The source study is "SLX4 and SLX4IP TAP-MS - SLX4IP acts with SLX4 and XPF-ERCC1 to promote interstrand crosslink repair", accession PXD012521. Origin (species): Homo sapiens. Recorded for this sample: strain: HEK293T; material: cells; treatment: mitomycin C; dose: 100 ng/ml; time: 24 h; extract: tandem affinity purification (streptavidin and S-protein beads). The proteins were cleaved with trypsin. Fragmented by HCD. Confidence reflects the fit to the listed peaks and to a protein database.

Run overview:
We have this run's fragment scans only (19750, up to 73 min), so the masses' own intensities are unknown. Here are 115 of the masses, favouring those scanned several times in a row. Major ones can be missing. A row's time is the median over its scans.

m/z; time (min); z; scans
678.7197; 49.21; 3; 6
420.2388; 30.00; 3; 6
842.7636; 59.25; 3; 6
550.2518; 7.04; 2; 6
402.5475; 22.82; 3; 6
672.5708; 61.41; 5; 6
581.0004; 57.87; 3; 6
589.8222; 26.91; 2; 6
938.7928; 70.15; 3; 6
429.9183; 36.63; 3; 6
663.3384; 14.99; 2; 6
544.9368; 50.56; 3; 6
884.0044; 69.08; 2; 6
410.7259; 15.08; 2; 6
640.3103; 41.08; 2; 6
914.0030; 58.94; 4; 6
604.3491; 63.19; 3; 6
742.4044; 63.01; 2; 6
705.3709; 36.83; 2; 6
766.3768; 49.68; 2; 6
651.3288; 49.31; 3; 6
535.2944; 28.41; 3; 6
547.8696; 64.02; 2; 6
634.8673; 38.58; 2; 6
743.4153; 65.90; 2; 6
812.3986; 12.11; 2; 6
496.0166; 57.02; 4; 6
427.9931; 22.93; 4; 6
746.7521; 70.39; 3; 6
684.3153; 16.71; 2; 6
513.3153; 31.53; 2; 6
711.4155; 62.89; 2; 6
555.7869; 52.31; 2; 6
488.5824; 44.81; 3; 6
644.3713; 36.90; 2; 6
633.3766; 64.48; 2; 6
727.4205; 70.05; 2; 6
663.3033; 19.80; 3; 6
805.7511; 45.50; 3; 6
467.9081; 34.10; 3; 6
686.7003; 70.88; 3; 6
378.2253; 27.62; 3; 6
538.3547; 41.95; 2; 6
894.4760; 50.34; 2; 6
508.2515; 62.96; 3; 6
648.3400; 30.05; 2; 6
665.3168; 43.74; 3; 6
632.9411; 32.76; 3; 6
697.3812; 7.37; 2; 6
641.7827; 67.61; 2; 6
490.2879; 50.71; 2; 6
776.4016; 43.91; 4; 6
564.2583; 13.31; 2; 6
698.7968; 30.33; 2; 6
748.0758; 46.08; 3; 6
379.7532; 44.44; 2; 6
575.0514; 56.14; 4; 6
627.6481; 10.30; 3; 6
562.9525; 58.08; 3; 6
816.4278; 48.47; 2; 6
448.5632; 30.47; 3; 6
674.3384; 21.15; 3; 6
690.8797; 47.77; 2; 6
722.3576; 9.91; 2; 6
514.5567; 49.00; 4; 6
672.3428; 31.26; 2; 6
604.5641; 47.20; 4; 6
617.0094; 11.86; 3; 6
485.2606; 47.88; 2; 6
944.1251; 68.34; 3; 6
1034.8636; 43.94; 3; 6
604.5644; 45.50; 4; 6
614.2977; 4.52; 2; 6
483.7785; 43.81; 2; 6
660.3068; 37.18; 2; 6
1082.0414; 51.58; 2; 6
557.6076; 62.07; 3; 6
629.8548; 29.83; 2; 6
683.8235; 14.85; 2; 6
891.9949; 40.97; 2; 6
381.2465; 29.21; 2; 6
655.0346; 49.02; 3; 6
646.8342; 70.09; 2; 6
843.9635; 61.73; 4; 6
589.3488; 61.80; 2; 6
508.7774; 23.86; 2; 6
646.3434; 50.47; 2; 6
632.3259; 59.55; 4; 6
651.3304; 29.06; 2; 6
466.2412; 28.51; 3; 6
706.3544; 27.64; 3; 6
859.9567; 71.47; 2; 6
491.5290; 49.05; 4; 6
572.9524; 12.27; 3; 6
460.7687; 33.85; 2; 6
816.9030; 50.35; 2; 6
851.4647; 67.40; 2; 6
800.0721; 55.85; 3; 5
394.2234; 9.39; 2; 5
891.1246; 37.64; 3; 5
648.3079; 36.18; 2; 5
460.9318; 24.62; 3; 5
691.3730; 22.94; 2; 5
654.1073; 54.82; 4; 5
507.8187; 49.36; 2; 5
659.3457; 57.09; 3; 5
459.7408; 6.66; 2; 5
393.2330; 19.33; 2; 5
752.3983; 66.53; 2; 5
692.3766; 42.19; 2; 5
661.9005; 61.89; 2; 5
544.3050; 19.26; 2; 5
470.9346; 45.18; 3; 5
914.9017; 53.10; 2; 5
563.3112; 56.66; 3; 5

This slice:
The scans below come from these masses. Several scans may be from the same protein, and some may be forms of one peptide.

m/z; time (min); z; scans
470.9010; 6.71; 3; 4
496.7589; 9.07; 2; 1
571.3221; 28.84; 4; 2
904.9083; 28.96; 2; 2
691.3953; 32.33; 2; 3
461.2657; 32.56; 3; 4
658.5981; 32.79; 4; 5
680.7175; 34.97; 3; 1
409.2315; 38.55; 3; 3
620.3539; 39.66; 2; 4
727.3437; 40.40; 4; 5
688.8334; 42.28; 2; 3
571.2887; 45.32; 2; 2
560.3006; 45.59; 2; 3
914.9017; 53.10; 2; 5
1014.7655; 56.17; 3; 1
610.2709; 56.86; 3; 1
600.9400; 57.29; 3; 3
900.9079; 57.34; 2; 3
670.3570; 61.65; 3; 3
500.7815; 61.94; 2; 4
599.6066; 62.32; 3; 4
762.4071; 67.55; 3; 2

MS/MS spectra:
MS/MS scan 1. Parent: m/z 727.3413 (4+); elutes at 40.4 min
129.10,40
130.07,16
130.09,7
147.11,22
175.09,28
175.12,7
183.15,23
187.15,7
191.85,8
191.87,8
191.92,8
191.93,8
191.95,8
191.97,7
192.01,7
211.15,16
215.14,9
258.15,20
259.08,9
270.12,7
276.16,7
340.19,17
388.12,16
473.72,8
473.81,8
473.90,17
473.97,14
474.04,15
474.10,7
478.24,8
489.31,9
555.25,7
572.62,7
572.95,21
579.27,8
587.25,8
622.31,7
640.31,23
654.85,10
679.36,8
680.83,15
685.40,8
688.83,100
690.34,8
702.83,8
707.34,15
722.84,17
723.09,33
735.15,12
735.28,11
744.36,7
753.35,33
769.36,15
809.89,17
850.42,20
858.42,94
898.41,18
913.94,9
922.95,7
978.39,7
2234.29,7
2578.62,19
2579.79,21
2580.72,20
Assignments: 129.10 y1-H2O, 130.07 y2-NH3^2+, 130.09 y1-NH3, 147.11 y1, 183.15 internal PL-CO, 211.15 internal PL, 258.15 y2-H2O, 276.16 y2, 340.19 internal EPL, 478.24 y3, 572.62 y15^3+, 587.25 b9-H2O^2+, 640.31 b5-NH3, 688.83 y12^2+, 722.84 precursor-H2O^4+, 723.09 precursor-NH3^4+, 744.36 y13-H2O^2+, 753.35 y13^2+, 769.36 b6-NH3, 809.89 y14^2+, 858.42 y15^2+, 898.41 b7-NH3, 913.94 y16-H2O^2+, 922.95 y16^2+
Top hit: QWDKVEEM[Oxidation]EPLEPGRDEAATTW[Oxidation]EK
Match confidence: doubtful
Other possibilities: QWDKVEEM[Oxidation]EPLEP[Oxidation]GRDEAATTWEK (doubtful)
The doubt is over which residue is modified.
Source protein: Structure-specific endonuclease subunit SLX4 (SLX4, Q8IY92), if the peptide is right

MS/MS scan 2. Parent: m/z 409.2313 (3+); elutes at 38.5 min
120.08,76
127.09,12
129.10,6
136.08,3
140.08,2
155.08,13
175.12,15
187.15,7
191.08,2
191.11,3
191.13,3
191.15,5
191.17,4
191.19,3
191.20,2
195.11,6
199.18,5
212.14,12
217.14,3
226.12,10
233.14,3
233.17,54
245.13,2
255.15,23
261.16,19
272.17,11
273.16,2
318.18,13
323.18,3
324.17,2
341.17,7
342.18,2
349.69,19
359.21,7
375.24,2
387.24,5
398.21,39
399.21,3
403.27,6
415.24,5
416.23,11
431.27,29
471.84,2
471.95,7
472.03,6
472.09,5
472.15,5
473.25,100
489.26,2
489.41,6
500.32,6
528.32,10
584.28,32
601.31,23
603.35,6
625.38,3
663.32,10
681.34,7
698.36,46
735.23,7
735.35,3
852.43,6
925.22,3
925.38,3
Assignments: 120.08 imm(F), 127.09 internal GP-CO, 155.08 internal GP, 175.12 y1, 195.11 internal PP, 226.12 internal PQ, 233.17 a2, 255.15 y2-NH3, 261.16 b2, 272.17 y2, 323.18 internal PPQ, 341.17 y7-NH3^2+, 342.18 y3-NH3, 349.69 y7^2+, 359.21 y3, 398.21 y8^2+, 403.27 a4, 416.23 y4, 431.27 b4, 473.25 y5, 500.32 a5, 528.32 b5, 584.28 y6-NH3, 601.31 y6, 625.38 b6, 681.34 y7-NH3, 698.36 y7, 852.43 y9
Top hit: FLLGPPQGGSPR
Match confidence: confident
Source protein: Structure-specific endonuclease subunit SLX4 (SLX4, Q8IY92)

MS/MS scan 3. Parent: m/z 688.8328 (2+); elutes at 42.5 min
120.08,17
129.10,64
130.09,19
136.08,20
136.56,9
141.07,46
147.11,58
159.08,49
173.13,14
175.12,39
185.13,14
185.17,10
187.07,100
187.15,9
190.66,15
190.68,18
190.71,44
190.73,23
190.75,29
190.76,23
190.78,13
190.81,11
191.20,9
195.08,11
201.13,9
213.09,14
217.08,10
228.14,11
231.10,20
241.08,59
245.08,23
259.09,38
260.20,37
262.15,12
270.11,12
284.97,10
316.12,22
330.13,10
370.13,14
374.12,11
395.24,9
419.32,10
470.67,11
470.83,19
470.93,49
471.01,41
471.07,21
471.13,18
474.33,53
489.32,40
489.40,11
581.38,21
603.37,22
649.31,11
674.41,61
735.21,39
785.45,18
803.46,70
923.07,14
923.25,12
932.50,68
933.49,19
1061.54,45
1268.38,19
Assignments: 129.10 y1-H2O, 130.09 y1-NH3, 147.11 y1, 159.08 a2, 187.07 b2, 260.20 y2, 316.12 b3, 330.13 internal EEA, 374.12 internal DEE, 474.33 y4, 603.37 y5, 674.41 y6, 785.45 y7-H2O, 803.46 y7, 932.50 y8, 1061.54 y9
Top hit: ADEEEEAETLLK
Match confidence: confident
Source protein: Structure-specific endonuclease subunit SLX4 (SLX4, Q8IY92)

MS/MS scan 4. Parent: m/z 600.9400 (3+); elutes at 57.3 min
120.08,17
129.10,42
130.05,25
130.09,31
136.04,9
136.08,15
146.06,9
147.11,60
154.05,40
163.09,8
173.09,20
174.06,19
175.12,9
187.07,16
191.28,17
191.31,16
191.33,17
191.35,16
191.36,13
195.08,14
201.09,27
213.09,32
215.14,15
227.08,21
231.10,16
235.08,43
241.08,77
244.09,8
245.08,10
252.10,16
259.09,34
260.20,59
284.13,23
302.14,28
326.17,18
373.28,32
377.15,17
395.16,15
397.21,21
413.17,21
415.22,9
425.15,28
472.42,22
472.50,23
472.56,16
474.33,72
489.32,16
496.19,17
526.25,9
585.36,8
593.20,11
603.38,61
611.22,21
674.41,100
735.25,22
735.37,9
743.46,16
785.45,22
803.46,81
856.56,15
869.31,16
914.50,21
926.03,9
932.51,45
Compared with scan 3, the neutral mass is about 424.15 Da heavier. Shared peaks include scan 3's y1, y2, y4, y5, y6, y7 and y8. Moved by the same mass: that scan's b2 to 611.22 (b5 here).
Assignments: 129.10 y1-H2O, 130.09 y1-NH3, 147.11 y1, 173.09 internal EA-CO, 187.07 internal AD, 201.09 internal EA, 213.09 internal ET-H2O, 215.14 internal TL, 231.10 internal ET, 235.08 b2, 241.08 internal EE-H2O, 259.09 internal EE, 260.20 y2, 284.13 internal AET-H2O, 302.14 internal AET, 373.28 y3, 377.15 internal W[Trp->Kynurenin]AD, 415.22 internal AETL, 425.15 b3, 474.33 y4, 496.19 b4, 585.36 y5-H2O, 593.20 b5-H2O, 603.38 y5, 611.22 b5, 674.41 y6, 785.45 y7-H2O, 803.46 y7, 869.31 b7, 914.50 y8-H2O, 932.51 y8
Top hit: SM[Oxidation]W[Trp->Kynurenin]ADEEEEAETLLK
Match confidence: fairly confident
Source protein: Structure-specific endonuclease subunit SLX4 (SLX4, Q8IY92)

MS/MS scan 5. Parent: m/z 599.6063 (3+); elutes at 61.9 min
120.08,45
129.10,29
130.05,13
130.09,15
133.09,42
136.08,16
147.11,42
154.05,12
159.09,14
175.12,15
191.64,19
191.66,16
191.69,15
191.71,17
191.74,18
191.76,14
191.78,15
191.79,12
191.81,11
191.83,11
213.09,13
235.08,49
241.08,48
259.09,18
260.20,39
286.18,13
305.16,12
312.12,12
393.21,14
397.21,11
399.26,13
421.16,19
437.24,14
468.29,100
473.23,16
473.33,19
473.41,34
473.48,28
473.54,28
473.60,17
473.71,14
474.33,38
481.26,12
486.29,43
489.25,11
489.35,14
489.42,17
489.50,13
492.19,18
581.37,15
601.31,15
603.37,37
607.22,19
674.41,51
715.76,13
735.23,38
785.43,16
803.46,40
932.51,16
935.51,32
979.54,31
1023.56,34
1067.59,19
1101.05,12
Compared with scan 4, this peptide measures about 4.00 Da lighter. The peaks in common include that scan's b2, y1, y2, y4, y5, y6 and y7. Shifted by that mass: that scan's b3 to 421.16, b4 to 492.19, b5 to 607.22.
Assignments: 129.10 y1-H2O, 130.09 y1-NH3, 147.11 y1, 159.09 imm(W), 235.08 b2, 260.20 y2, 421.16 b3, 474.33 y4, 492.19 b4, 603.37 y5, 607.22 b5, 674.41 y6, 803.46 y7
Top hit: SM[Oxidation]WADEEEEAETLLK
Match confidence: confident
Source protein: Structure-specific endonuclease subunit SLX4 (SLX4, Q8IY92)

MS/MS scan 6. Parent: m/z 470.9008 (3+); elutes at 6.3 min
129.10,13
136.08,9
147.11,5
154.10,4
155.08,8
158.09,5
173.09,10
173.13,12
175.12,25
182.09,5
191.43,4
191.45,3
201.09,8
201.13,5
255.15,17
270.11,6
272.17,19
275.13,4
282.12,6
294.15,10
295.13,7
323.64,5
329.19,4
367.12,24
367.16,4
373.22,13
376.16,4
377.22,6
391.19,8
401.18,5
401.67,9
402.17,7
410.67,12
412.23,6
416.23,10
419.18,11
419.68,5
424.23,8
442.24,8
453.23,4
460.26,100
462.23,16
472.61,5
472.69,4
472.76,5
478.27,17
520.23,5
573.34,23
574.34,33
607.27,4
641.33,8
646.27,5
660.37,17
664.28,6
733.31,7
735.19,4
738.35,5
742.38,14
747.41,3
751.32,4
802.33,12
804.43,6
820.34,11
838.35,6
Assignments: 158.09 y1-NH3, 173.13 internal SL-CO, 175.12 y1, 201.09 b4-H2O^2+, 201.13 internal SL, 255.15 y2-NH3, 272.17 y2, 275.13 internal HH, 282.12 b3, 323.64 b7-H2O^2+, 367.16 b8-H2O^2+, 373.22 y3, 376.16 b8^2+, 391.19 a4, 410.67 b9-H2O^2+, 419.18 b4, 419.68 b9^2+, 442.24 y4-H2O, 460.26 y4, 520.23 b5, 573.34 y5, 607.27 b6, 646.27 b7-H2O, 660.37 y6, 664.28 b7, 733.31 b8-H2O, 747.41 y7, 751.32 b8, 804.43 y8, 820.34 b9-H2O, 838.35 b9
Top hit: GSHHTSGSSLSTPR
Match confidence: confident
Source protein: Structure-specific endonuclease subunit SLX4 (SLX4, Q8IY92)

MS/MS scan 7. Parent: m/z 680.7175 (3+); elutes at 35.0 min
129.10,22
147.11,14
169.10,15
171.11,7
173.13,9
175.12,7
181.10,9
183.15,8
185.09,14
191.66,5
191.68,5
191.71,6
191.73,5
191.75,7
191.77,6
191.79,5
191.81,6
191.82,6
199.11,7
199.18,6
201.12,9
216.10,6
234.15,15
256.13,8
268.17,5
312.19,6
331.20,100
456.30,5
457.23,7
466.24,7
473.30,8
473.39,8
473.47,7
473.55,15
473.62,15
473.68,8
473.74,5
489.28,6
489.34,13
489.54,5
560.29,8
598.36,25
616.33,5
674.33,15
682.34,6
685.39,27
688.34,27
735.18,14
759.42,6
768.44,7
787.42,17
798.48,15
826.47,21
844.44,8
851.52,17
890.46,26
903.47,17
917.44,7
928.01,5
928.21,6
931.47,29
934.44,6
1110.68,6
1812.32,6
Assignments: 129.10 y1-H2O, 147.11 y1, 216.10 internal GGT, 234.15 y2, 256.13 internal SPA, 268.17 internal PAV, 312.19 internal PTL, 331.20 y3, 457.23 b10-H2O^2+, 466.24 b10^2+, 560.29 b6, 598.36 y6, 685.39 y7, 688.34 b7, 759.42 a8, 787.42 b8, 798.48 y8, 844.44 b9, 903.47 a10, 931.47 b10
Top hit: SR[Methyl]GGTSQVGSPTLLSPAVPSK
Match confidence: leaning
Source protein: Structure-specific endonuclease subunit SLX4 (SLX4, Q8IY92), if the peptide is right

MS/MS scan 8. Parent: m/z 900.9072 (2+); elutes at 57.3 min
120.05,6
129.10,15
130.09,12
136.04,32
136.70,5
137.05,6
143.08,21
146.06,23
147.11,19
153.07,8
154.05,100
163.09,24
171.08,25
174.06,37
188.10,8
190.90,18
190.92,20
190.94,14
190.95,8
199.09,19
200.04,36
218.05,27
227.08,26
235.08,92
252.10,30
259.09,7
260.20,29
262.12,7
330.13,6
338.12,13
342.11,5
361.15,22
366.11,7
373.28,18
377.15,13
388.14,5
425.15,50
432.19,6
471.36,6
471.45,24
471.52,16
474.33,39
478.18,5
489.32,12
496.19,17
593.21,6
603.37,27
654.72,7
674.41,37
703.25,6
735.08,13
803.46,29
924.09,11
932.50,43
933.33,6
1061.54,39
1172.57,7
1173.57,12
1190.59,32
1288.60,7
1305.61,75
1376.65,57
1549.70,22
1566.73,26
Same neutral mass as scan 4, in a different charge state and at about the same time. The peaks in common include scan 4's y1, y2, y3, y4, y5, y6, y7 and y8.
Assignments: 129.10 y1-H2O, 130.09 y1-NH3, 147.11 y1, 171.08 b2-CH4SO, 235.08 b2, 259.09 internal EE, 260.20 y2, 262.12 internal W[Trp->Kynurenin]A, 330.13 internal EEA, 338.12 internal M[Oxidation]W[Trp->Kynurenin], 361.15 b3-CH4SO, 373.28 y3, 377.15 internal W[Trp->Kynurenin]AD, 388.14 internal EEE, 425.15 b3, 432.19 b4-CH4SO, 474.33 y4, 478.18 b4-H2O, 496.19 b4, 593.21 b5-H2O, 603.37 y5, 674.41 y6, 803.46 y7, 932.50 y8, 1061.54 y9, 1172.57 y10-H2O, 1190.59 y10, 1305.61 y11, 1376.65 y12, 1549.70 y13-NH3, 1566.73 y13
Top hit: SM[Oxidation]W[Trp->Kynurenin]ADEEEEAETLLK
Match confidence: fairly confident
Source protein: Structure-specific endonuclease subunit SLX4 (SLX4, Q8IY92)

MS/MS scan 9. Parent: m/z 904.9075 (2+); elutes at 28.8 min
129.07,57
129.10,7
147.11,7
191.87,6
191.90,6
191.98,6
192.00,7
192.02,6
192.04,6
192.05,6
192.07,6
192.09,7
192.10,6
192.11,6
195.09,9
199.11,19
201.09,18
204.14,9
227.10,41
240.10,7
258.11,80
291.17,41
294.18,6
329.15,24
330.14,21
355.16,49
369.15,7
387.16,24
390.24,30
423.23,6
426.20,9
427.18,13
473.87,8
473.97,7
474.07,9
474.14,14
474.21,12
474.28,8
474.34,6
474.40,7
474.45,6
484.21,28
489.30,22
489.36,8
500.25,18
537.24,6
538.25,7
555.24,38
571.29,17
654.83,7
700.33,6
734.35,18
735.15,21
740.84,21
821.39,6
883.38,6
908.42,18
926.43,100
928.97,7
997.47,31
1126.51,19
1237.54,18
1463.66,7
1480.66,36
Assignments: 129.07 b2, 195.09 internal GH, 199.11 internal PE-CO, 201.09 internal AE, 227.10 internal PE, 240.10 b3-H2O, 258.11 b3, 329.15 b4, 330.14 y3, 355.16 internal PEQ, 369.15 y4-H2O, 387.16 y4, 426.20 b5, 427.18 internal EAPE, 484.21 internal PEQE, 500.25 y5, 537.24 b6-H2O, 555.24 b6, 571.29 y6, 700.33 y7, 740.84 y14^2+, 883.38 b9, 908.42 y9-H2O, 926.43 y9, 997.47 y10, 1126.51 y11, 1237.54 y12-NH3, 1480.66 y14
Top hit: GAEAPEQEAPEEALGHSS
Match confidence: confident
Source protein: Structure-specific endonuclease subunit SLX4 (SLX4, Q8IY92)

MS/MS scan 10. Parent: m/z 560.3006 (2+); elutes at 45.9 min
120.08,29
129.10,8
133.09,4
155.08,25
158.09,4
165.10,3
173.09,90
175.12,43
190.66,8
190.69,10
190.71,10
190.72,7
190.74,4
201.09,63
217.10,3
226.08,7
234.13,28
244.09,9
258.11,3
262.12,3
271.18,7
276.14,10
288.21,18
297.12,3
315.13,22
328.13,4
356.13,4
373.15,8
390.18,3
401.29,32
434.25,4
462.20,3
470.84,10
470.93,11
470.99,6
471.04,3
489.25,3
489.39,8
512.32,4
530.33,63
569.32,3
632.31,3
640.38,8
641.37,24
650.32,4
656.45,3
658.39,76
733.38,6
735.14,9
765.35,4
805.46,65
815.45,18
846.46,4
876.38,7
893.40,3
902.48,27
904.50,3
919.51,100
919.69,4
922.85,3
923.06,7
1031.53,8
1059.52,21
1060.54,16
Assignments: 120.08 imm(F), 158.09 y1-NH3, 173.09 a2, 175.12 y1, 201.09 b2, 226.08 internal EN-H2O, 234.13 internal NF-CO, 244.09 internal EN, 258.11 internal QE, 262.12 internal NF, 271.18 y2-NH3, 276.14 internal FQ, 288.21 y2, 297.12 b3-H2O, 315.13 b3, 390.18 internal NFQ, 401.29 y3, 462.20 b4, 512.32 y4-H2O, 530.33 y4, 640.38 y5-H2O, 641.37 y5-NH3, 658.39 y5, 805.46 y6, 902.48 y7-NH3, 919.51 y7, 1031.53 y8-NH3
Top hit: AENFQELLR
Match confidence: confident
Source protein: Structure-specific endonuclease subunit SLX4 (SLX4, Q8IY92)

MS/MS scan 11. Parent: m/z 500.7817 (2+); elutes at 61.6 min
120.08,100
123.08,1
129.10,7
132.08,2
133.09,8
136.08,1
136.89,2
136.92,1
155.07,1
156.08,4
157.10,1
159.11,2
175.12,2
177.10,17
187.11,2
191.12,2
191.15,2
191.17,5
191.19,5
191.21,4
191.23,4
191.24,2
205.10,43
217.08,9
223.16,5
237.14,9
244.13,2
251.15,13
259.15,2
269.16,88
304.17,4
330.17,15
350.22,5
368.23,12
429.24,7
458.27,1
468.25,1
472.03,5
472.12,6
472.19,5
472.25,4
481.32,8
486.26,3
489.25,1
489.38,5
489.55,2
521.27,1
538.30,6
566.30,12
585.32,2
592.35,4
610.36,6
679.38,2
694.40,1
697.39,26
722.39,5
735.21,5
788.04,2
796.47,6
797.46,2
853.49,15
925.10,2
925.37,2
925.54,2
Assignments: 120.08 imm(F), 129.10 internal GV-CO, 157.10 internal GV, 159.11 internal VS-CO, 177.10 a2, 187.11 internal VS, 205.10 b2, 217.08 internal SE, 237.14 internal VH, 244.13 internal GVS, 251.15 y2-H2O, 269.16 y2, 304.17 b3, 330.17 internal SEL, 350.22 y3-H2O, 368.23 y3, 429.24 internal VSEL, 481.32 y4, 592.35 y5-H2O, 610.36 y5, 679.38 y6-H2O, 697.39 y6, 796.47 y7, 853.49 y8
Top hit: FGVSELVHL
Match confidence: confident
Source protein: Structure-specific endonuclease subunit SLX4 (SLX4, Q8IY92)

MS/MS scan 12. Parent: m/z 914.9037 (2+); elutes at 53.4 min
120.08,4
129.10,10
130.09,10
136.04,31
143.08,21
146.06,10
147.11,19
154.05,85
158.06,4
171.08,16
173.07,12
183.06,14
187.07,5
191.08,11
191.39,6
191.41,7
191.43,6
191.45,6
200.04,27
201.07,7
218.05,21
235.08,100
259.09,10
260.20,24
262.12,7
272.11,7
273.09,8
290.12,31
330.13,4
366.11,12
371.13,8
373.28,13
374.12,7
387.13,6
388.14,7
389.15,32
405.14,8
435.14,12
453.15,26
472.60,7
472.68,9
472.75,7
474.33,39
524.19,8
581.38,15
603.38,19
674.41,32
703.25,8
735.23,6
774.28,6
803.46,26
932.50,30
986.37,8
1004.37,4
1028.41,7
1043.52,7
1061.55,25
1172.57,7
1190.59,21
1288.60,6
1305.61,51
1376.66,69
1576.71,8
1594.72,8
Relative to scan 5, this peptide measures about 32.00 Da heavier. The peaks in common include scan 5's b2, y1, y2, y4, y5, y6 and y7. Shifted by that mass: scan 5's b3 to 453.15, b4 to 524.19.
Assignments: 129.10 y1-H2O, 130.09 y1-NH3, 147.11 y1, 171.08 b2-CH4SO, 187.07 internal AD, 235.08 b2, 259.09 internal EE, 260.20 y2, 262.12 internal W[Dioxidation]A-CO, 290.12 internal W[Dioxidation]A, 330.13 internal EEA, 366.11 internal M[Oxidation]W[Dioxidation], 373.28 y3, 374.12 internal DEE, 388.14 internal EEE, 389.15 b3-CH4SO, 405.14 internal W[Dioxidation]AD, 435.14 b3-H2O, 453.15 b3, 474.33 y4, 524.19 b4, 603.38 y5, 674.41 y6, 803.46 y7, 932.50 y8, 1043.52 y9-H2O, 1061.55 y9, 1172.57 y10-H2O, 1190.59 y10, 1288.60 y11-NH3, 1305.61 y11, 1376.66 y12, 1576.71 y13-H2O, 1594.72 y13
Top hit: SM[Oxidation]W[Dioxidation]ADEEEEAETLLK
Match confidence: fairly confident
Source protein: Structure-specific endonuclease subunit SLX4 (SLX4, Q8IY92)

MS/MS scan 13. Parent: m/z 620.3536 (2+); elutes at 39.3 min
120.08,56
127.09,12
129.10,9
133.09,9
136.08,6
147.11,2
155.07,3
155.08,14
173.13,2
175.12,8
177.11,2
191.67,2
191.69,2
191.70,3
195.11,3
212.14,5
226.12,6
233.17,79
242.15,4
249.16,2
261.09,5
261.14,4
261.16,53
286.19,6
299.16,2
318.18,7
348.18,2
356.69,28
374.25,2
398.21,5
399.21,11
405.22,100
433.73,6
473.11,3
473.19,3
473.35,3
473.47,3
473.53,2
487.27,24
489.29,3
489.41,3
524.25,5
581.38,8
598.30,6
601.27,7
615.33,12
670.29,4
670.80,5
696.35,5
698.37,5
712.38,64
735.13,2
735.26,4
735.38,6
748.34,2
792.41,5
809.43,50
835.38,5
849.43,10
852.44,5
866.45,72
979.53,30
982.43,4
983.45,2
Against scan 2, this peptide measures about 14.02 Da heavier. The peaks in common include that scan's b2. Moved by the same mass, divided by the ion's charge: scan 2's y2 to 286.19, y5 to 487.27, y6 to 615.33, y7 to 712.38, y7^2+ to 356.69.
Assignments: 120.08 imm(F), 127.09 internal GP-CO, 155.08 internal GP, 195.11 internal PP, 226.12 internal PQ, 233.17 a2, 261.16 b2, 286.19 y2, 299.16 y6-H2O^2+, 348.18 y7-NH3^2+, 356.69 y7^2+, 374.25 b3, 405.22 y8^2+, 433.73 y9^2+, 487.27 y5, 524.25 internal PPQGGS, 598.30 y6-NH3, 615.33 y6, 712.38 y7, 792.41 y8-NH3, 809.43 y8, 849.43 y9-NH3, 866.45 y9, 979.53 y10
Top hit: FLLGPPQGGSPR[Methyl]
Match confidence: leaning
Source protein: Structure-specific endonuclease subunit SLX4 (SLX4, Q8IY92), if the peptide is right

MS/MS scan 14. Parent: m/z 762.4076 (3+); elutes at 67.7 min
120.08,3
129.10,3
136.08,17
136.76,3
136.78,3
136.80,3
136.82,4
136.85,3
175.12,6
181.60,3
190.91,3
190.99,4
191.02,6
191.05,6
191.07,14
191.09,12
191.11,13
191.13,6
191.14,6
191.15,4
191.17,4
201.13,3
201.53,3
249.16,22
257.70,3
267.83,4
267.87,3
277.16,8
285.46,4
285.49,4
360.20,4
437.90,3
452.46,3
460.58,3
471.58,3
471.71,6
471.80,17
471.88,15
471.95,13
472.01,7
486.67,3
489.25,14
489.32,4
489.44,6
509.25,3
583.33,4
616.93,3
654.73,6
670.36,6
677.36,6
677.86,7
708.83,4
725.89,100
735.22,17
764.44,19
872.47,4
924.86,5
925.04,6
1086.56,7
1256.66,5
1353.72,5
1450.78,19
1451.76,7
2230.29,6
Assignments: 136.08 imm(Y), 175.12 y1, 249.16 a2, 277.16 b2, 360.20 b3-H2O, 583.33 y5, 670.36 y6, 677.36 y13^2+, 677.86 y13^2+ 13C, 725.89 y14^2+, 1086.56 b11, 1256.66 y12, 1353.72 y13, 1450.78 y14
Top hit: LYTADTGLPPGLSSELSSLAHR
Match confidence: fairly confident
Source protein: Structure-specific endonuclease subunit SLX4 (SLX4, Q8IY92)

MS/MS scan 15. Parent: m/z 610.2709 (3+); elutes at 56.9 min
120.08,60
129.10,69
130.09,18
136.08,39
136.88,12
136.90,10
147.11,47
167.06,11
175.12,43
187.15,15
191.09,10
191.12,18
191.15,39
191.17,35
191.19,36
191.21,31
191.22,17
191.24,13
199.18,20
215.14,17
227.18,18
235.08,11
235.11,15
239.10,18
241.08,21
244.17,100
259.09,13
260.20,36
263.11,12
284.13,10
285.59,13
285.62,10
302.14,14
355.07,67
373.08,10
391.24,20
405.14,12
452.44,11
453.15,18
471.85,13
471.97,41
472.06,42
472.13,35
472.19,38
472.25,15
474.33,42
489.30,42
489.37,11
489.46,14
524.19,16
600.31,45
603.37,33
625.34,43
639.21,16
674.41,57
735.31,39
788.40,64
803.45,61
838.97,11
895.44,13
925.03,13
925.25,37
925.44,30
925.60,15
The same neutral mass as scan 12, at another charge, but 3 min later. The peaks in common include that scan's b3, b4, y1, y2, y4, y5, y6 and y7.
Assignments: 129.10 y1-H2O, 130.09 y1-NH3, 147.11 y1, 187.15 y3^2+, 235.08 b2, 260.20 y2, 284.13 internal AET-H2O, 302.14 internal AET, 405.14 internal W[Dioxidation]AD, 453.15 b3, 474.33 y4, 524.19 b4, 603.37 y5, 639.21 b5, 674.41 y6, 803.45 y7
Top hit: SM[Oxidation]W[Dioxidation]ADEEEEAETLLK
Match confidence: fairly confident
Source protein: Structure-specific endonuclease subunit SLX4 (SLX4, Q8IY92)

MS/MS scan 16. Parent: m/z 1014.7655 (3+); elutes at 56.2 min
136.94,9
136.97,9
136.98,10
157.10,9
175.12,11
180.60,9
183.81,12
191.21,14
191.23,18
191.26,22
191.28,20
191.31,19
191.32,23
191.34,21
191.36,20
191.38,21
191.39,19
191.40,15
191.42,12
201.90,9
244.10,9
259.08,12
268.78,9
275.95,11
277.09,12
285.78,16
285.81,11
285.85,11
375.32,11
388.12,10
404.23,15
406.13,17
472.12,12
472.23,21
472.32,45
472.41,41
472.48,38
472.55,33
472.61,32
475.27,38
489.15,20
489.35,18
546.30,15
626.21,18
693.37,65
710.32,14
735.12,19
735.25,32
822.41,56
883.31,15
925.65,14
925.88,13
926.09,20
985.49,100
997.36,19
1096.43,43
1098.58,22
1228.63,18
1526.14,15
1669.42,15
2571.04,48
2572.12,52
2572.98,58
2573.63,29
Assignments: 175.12 y1, 388.12 internal EM[Oxidation]E-H2O, 404.23 y3, 406.13 internal EM[Oxidation]E, 475.27 y4, 546.30 y5, 626.21 b5, 693.37 y6, 822.41 y7, 883.31 b7, 985.49 y8, 997.36 b8, 1096.43 b9, 1098.58 y9
Top hit: DHEEDQENVNEAEM[Oxidation]EEIYEFAATQR
Match confidence: fairly confident
Source protein: Structure-specific endonuclease subunit SLX4 (SLX4, Q8IY92)

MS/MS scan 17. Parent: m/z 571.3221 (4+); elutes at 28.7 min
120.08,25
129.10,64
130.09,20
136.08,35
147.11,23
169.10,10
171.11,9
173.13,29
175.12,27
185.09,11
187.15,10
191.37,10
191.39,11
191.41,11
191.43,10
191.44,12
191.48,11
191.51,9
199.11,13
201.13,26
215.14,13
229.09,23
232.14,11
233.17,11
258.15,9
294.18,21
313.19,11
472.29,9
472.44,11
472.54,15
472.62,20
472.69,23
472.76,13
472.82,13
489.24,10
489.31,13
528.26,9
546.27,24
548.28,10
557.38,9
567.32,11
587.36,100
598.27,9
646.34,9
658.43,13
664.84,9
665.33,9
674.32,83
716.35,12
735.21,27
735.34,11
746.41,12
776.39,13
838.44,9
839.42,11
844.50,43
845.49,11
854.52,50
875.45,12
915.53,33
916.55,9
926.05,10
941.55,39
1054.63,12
Assignments: 129.10 y1-H2O, 130.09 y1-NH3, 147.11 y1, 258.15 y2-NH3, 294.18 y5^2+, 313.19 internal PSK, 472.29 y4-H2O, 528.26 b6-H2O, 546.27 b6, 587.36 y5, 674.32 b7, 854.52 y8, 941.55 y9, 1054.63 y10
Top hit: SRGGTSQVGSPTLLSPAVPSKQK
Match confidence: fairly confident
Source protein: Structure-specific endonuclease subunit SLX4 (SLX4, Q8IY92)

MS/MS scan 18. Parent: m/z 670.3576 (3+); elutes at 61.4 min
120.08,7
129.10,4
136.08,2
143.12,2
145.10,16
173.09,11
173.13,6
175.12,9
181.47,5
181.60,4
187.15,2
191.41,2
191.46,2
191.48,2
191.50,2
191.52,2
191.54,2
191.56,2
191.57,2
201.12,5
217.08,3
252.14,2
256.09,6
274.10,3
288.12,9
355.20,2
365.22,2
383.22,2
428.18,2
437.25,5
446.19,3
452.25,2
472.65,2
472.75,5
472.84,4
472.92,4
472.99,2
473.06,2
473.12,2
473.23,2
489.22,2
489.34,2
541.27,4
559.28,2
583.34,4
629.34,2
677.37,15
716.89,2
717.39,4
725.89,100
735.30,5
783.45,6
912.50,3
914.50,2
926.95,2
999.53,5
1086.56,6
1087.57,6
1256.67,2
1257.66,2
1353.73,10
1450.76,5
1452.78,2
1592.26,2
Relative to scan 14, this peptide measures about 276.15 Da lighter. Shared peaks include scan 14's y1, y5, y12, y13, y13^2+, y14 and y14^2+.
Assignments: 145.10 a2, 173.09 b2, 173.13 internal LS-CO, 175.12 y1, 201.12 internal LS, 217.08 internal DT, 252.14 internal PPG, 256.09 internal DTG-H2O, 274.10 internal DTG, 288.12 b3, 355.20 internal PGLS, 365.22 internal GLPP, 383.22 y3, 428.18 b5-H2O, 446.19 b5, 452.25 internal PPGLS, 541.27 b6-H2O, 559.28 b6, 583.34 y5, 677.37 y13^2+, 716.89 y14-H2O^2+, 717.39 y14-NH3^2+, 725.89 y14^2+, 783.45 y7, 912.50 y8, 999.53 y9, 1086.56 y10, 1256.67 y12, 1353.73 y13, 1450.76 y14
Top hit: TADTGLPPGLSSELSSLAHR
Match confidence: confident
Source protein: Structure-specific endonuclease subunit SLX4 (SLX4, Q8IY92)

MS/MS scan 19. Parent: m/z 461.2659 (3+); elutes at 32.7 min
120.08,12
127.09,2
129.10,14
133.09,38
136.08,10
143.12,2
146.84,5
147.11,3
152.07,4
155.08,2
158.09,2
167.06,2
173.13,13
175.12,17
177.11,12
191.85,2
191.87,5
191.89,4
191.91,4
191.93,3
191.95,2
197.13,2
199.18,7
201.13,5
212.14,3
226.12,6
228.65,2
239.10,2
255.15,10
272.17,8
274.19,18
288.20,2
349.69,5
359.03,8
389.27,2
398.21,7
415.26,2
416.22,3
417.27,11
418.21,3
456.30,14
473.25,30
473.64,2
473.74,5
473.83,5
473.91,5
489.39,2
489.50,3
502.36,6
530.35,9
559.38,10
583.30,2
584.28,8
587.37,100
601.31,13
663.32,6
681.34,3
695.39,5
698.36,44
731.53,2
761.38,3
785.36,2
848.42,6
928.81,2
Compared with scan 2, the neutral mass is about 156.10 Da heavier. The peaks in common include that scan's y1, y2, y5, y6, y7, y7^2+ and y8^2+. Moved by the same mass: that scan's b2 to 417.27 (b3 here), b4 to 587.37 (b5 here).
Assignments: 120.08 imm(F), 127.09 internal GP-CO, 155.08 internal GP, 158.09 y1-NH3, 175.12 y1, 226.12 internal PQ, 255.15 y2-NH3, 272.17 y2, 349.69 y7^2+, 389.27 a3, 398.21 y8^2+, 417.27 b3, 418.21 y9-NH3^2+, 473.25 y5, 502.36 a4, 530.35 b4, 559.38 a5, 583.30 y6-H2O, 584.28 y6-NH3, 587.37 b5, 601.31 y6, 681.34 y7-NH3, 698.36 y7
Top hit: RFLLGPPQGGSPR
Match confidence: confident
Source protein: Structure-specific endonuclease subunit SLX4 (SLX4, Q8IY92)

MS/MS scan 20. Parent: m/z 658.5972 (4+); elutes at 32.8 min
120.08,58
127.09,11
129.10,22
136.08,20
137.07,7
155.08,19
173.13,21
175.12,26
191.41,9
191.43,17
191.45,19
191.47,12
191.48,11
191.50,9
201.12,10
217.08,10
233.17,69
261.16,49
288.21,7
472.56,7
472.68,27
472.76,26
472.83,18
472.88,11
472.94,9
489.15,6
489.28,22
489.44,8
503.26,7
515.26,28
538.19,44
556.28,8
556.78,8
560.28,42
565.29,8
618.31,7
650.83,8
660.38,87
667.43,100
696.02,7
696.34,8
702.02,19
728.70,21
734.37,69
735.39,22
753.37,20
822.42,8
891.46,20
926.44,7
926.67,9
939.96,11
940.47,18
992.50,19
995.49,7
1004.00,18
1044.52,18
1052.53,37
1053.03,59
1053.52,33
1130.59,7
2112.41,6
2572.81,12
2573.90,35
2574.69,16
Assignments: 120.08 imm(F), 175.12 y1, 233.17 a2, 261.16 b2, 556.28 y11-H2O^2+, 556.78 y11-NH3^2+, 565.29 y11^2+, 660.38 y6, 702.02 y21^3+, 734.37 y22^3+, 753.37 y23^3+, 891.46 y9, 939.96 y19^2+, 992.50 y10, 995.49 y20-NH3^2+, 1004.00 y20^2+, 1052.53 y21^2+, 1053.03 y21^2+ 13C
Top hit: FLLGPPQGGSPR[Methyl]GSHHTSGSSLSTPR
Match confidence: doubtful
Source protein: Structure-specific endonuclease subunit SLX4 (SLX4, Q8IY92), if the peptide is right

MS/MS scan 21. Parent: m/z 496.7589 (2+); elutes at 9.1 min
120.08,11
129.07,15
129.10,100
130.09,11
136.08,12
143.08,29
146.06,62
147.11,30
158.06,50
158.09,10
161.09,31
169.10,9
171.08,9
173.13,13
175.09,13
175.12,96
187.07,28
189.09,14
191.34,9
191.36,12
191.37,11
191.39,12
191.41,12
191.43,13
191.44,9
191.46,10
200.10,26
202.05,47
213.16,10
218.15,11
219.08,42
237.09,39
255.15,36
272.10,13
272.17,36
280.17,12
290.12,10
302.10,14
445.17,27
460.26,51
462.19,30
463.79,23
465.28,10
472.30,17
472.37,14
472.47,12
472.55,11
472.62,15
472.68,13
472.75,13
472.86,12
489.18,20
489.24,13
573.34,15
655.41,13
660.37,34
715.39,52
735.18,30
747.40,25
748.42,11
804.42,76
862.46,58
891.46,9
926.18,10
Relative to scan 6, this peptide measures about 418.18 Da lighter. The peaks in common include that scan's y1, y2, y4, y5, y6, y7 and y8. Moved by the same mass: scan 6's b6 to 189.09 (b2 here).
Assignments: 158.09 y1-NH3, 161.09 a2, 171.08 b2-H2O, 175.12 y1, 189.09 b2, 255.15 y2-NH3, 272.17 y2, 460.26 y4, 573.34 y5, 660.37 y6, 747.40 y7, 804.42 y8, 891.46 y9
Top hit: TSGSSLSTPR
Match confidence: confident
Source protein: Structure-specific endonuclease subunit SLX4 (SLX4, Q8IY92)

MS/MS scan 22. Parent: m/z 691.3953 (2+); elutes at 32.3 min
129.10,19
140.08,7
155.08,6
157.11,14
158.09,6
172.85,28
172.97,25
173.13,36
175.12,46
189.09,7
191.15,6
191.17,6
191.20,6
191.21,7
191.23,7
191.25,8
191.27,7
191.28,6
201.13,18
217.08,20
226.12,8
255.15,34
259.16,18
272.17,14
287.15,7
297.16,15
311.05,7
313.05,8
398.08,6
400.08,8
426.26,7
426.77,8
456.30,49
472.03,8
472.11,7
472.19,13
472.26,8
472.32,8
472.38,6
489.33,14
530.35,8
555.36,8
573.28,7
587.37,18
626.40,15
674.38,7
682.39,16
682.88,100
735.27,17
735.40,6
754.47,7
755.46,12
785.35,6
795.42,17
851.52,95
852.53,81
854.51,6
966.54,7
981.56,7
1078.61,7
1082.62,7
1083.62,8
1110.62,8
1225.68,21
Same neutral mass as scan 19, in a different charge state and at about the same time. The peaks in common include scan 19's b4, b5, y1 and y2.
Assignments: 157.11 y1-H2O, 158.09 y1-NH3, 175.12 y1, 255.15 y2-NH3, 272.17 y2, 287.15 b2-NH3, 530.35 b4, 587.37 b5, 682.39 precursor-H2O^2+, 682.88 precursor-NH3^2+, 795.42 y8, 1078.61 y11, 1082.62 a11, 1083.62 a11 13C, 1110.62 b11, 1225.68 y12
Top hit: RFLLGPPQGGSPR
Match confidence: confident
Source protein: Structure-specific endonuclease subunit SLX4 (SLX4, Q8IY92)

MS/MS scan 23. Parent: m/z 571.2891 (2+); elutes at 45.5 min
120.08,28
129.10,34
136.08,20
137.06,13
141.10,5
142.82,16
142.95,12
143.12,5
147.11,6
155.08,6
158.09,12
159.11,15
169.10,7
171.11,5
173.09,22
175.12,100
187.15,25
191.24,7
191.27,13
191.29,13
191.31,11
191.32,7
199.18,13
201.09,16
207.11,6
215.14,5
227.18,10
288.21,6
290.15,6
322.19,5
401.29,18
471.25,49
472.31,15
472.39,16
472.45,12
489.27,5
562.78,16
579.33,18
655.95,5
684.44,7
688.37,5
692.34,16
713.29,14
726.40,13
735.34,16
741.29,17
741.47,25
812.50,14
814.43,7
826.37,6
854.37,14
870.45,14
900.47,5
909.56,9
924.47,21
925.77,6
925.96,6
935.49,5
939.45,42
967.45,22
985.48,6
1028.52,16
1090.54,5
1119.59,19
Against scan 10, this peptide measures about 21.98 Da heavier. Recurring here: scan 10's b2, y1, y2 and y3.
Assignments: 120.08 imm(F), 158.09 y1-NH3, 173.09 a2, 175.12 y1, 201.09 b2, 288.21 y2, 401.29 y3, 471.25 y7^2+, 562.78 precursor-NH3^2+, 713.29 a6, 741.29 b6, 826.37 a7, 854.37 b7, 924.47 y7-NH3, 967.45 b8
Top hit: AENFQELLR + a sodium ion in place of a proton (+21.982 Da) (site open)
Match confidence: fairly confident
Source protein: Structure-specific endonuclease subunit SLX4 (SLX4, Q8IY92)

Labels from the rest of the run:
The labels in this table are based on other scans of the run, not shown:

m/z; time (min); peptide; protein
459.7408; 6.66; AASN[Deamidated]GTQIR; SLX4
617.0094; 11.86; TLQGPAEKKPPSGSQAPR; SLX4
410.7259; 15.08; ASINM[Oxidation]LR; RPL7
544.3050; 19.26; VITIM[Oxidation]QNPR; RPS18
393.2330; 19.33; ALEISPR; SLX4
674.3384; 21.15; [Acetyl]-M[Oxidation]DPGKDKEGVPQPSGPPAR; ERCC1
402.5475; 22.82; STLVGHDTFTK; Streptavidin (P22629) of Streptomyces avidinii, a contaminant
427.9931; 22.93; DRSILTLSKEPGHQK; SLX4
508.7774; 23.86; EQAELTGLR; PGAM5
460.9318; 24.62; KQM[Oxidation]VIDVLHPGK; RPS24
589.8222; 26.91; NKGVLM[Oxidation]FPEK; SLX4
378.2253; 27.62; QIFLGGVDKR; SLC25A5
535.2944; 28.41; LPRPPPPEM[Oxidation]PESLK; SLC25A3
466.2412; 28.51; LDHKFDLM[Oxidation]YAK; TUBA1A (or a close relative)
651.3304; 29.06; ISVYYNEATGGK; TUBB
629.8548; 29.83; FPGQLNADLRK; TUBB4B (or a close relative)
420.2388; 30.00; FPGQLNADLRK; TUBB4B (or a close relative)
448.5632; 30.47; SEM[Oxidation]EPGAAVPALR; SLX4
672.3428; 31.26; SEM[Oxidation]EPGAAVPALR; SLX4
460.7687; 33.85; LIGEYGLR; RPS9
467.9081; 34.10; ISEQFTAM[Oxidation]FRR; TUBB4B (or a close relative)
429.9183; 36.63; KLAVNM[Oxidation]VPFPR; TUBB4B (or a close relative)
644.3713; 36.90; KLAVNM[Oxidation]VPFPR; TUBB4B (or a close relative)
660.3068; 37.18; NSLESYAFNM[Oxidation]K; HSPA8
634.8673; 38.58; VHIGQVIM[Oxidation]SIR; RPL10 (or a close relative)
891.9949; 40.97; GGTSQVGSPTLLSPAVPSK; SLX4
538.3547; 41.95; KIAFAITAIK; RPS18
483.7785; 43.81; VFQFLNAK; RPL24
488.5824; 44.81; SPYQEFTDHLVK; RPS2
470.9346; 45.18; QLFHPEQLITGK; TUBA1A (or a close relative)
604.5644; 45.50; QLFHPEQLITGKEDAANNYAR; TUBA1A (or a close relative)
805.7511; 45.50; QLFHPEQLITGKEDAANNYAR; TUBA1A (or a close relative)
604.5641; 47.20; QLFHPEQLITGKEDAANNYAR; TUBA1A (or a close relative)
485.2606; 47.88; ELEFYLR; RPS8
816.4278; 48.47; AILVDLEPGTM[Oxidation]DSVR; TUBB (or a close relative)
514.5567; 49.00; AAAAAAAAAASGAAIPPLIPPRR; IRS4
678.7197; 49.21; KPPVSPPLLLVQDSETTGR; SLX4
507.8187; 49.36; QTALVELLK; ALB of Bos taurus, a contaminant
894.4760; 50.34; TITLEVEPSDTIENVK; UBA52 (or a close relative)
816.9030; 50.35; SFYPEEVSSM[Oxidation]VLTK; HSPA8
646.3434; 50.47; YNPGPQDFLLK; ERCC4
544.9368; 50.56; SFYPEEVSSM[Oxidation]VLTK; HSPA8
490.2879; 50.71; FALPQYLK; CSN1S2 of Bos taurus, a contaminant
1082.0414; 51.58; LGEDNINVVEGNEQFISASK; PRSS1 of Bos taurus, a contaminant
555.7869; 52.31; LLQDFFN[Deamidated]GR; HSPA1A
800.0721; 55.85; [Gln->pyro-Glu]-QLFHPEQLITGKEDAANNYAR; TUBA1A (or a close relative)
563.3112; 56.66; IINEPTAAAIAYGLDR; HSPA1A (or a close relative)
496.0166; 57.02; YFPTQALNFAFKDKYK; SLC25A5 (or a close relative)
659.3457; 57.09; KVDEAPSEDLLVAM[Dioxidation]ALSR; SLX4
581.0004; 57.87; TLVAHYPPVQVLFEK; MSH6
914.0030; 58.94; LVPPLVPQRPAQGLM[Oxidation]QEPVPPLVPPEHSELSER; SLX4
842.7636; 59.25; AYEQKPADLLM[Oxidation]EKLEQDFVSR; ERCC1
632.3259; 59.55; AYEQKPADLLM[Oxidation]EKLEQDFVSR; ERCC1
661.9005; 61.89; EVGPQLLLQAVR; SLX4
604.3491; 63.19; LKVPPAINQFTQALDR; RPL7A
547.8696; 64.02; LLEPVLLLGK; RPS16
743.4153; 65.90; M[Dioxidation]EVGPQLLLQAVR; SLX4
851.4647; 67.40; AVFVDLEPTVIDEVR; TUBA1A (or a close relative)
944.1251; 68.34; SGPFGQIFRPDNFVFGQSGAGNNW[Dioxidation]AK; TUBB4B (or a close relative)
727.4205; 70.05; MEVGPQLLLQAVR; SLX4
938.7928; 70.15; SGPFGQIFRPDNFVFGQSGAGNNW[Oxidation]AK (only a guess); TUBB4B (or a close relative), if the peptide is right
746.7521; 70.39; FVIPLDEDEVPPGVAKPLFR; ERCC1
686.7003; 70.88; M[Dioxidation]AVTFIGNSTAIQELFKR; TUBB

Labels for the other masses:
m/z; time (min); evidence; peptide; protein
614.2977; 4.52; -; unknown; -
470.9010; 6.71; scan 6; GSHHTSGSSLSTPR; SLX4
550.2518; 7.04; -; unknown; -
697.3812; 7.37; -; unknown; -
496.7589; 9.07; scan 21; TSGSSLSTPR; SLX4
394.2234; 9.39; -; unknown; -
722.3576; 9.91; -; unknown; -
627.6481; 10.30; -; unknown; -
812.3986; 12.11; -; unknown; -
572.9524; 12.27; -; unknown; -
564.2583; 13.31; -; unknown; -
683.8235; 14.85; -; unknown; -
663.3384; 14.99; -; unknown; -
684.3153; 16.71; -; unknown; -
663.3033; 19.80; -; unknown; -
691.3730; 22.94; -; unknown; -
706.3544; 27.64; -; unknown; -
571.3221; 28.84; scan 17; SRGGTSQVGSPTLLSPAVPSKQK; SLX4
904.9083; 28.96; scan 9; GAEAPEQEAPEEALGHSS; SLX4
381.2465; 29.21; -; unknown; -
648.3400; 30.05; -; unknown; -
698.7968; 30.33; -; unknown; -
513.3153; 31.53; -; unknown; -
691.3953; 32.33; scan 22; RFLLGPPQGGSPR; SLX4
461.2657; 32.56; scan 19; RFLLGPPQGGSPR; SLX4
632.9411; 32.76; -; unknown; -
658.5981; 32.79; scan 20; FLLGPPQGGSPR[Methyl]GSHHTSGSSLSTPR (only a guess); SLX4, if the peptide is right
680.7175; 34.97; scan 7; SR[Methyl]GGTSQVGSPTLLSPAVPSK (uncertain); SLX4, if the peptide is right
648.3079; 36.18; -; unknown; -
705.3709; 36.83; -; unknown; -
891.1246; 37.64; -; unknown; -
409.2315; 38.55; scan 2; FLLGPPQGGSPR; SLX4
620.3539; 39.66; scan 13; FLLGPPQGGSPR[Methyl] (uncertain); SLX4, if the peptide is right
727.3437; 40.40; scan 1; QWDKVEEM[Oxidation]EPLEPGRDEAATTW[Oxidation]EK (only a guess); SLX4, if the peptide is right
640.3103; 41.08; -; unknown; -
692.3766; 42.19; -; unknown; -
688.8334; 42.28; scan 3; ADEEEEAETLLK; SLX4
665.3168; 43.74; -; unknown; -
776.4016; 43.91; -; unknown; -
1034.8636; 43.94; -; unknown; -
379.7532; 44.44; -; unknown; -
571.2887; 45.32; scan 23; AENFQELLR with a sodium ion in place of a proton (+21.982 Da); the site is not settled; SLX4
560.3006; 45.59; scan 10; AENFQELLR; SLX4
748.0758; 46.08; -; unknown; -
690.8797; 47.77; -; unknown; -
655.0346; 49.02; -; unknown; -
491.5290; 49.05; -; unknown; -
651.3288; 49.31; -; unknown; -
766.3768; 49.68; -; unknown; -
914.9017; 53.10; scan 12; SM[Oxidation]W[Dioxidation]ADEEEEAETLLK; SLX4
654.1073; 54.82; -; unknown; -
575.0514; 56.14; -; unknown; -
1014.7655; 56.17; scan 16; DHEEDQENVNEAEM[Oxidation]EEIYEFAATQR; SLX4
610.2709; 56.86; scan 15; SM[Oxidation]W[Dioxidation]ADEEEEAETLLK; SLX4
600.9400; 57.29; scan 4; SM[Oxidation]W[Trp->Kynurenin]ADEEEEAETLLK; SLX4
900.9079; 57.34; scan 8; SM[Oxidation]W[Trp->Kynurenin]ADEEEEAETLLK; SLX4
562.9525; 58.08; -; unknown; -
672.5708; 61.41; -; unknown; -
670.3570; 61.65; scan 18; TADTGLPPGLSSELSSLAHR; SLX4
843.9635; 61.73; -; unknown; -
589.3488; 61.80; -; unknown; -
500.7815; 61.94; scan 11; FGVSELVHL; SLX4
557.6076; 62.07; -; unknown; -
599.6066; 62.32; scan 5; SM[Oxidation]WADEEEEAETLLK; SLX4
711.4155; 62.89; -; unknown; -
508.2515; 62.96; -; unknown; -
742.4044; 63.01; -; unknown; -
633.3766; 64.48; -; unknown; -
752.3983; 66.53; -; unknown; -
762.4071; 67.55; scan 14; LYTADTGLPPGLSSELSSLAHR; SLX4
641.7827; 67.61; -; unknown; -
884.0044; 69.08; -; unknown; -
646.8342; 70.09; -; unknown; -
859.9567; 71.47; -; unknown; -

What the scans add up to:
- Scans 2, 3, 4, 5, 6, 8, 9, 10, 11, 12, 14, 15, 16, 17, 18, 19, 21, 22 and 23: 13 peptides of Structure-specific endonuclease subunit SLX4 (SLX4, Q8IY92). These scans cover residues 755-785, 812-835, 838-862, 940-957 and 1034-1083 of its 1834 residues. Scans 1, 7, 13 and 20 may belong here too.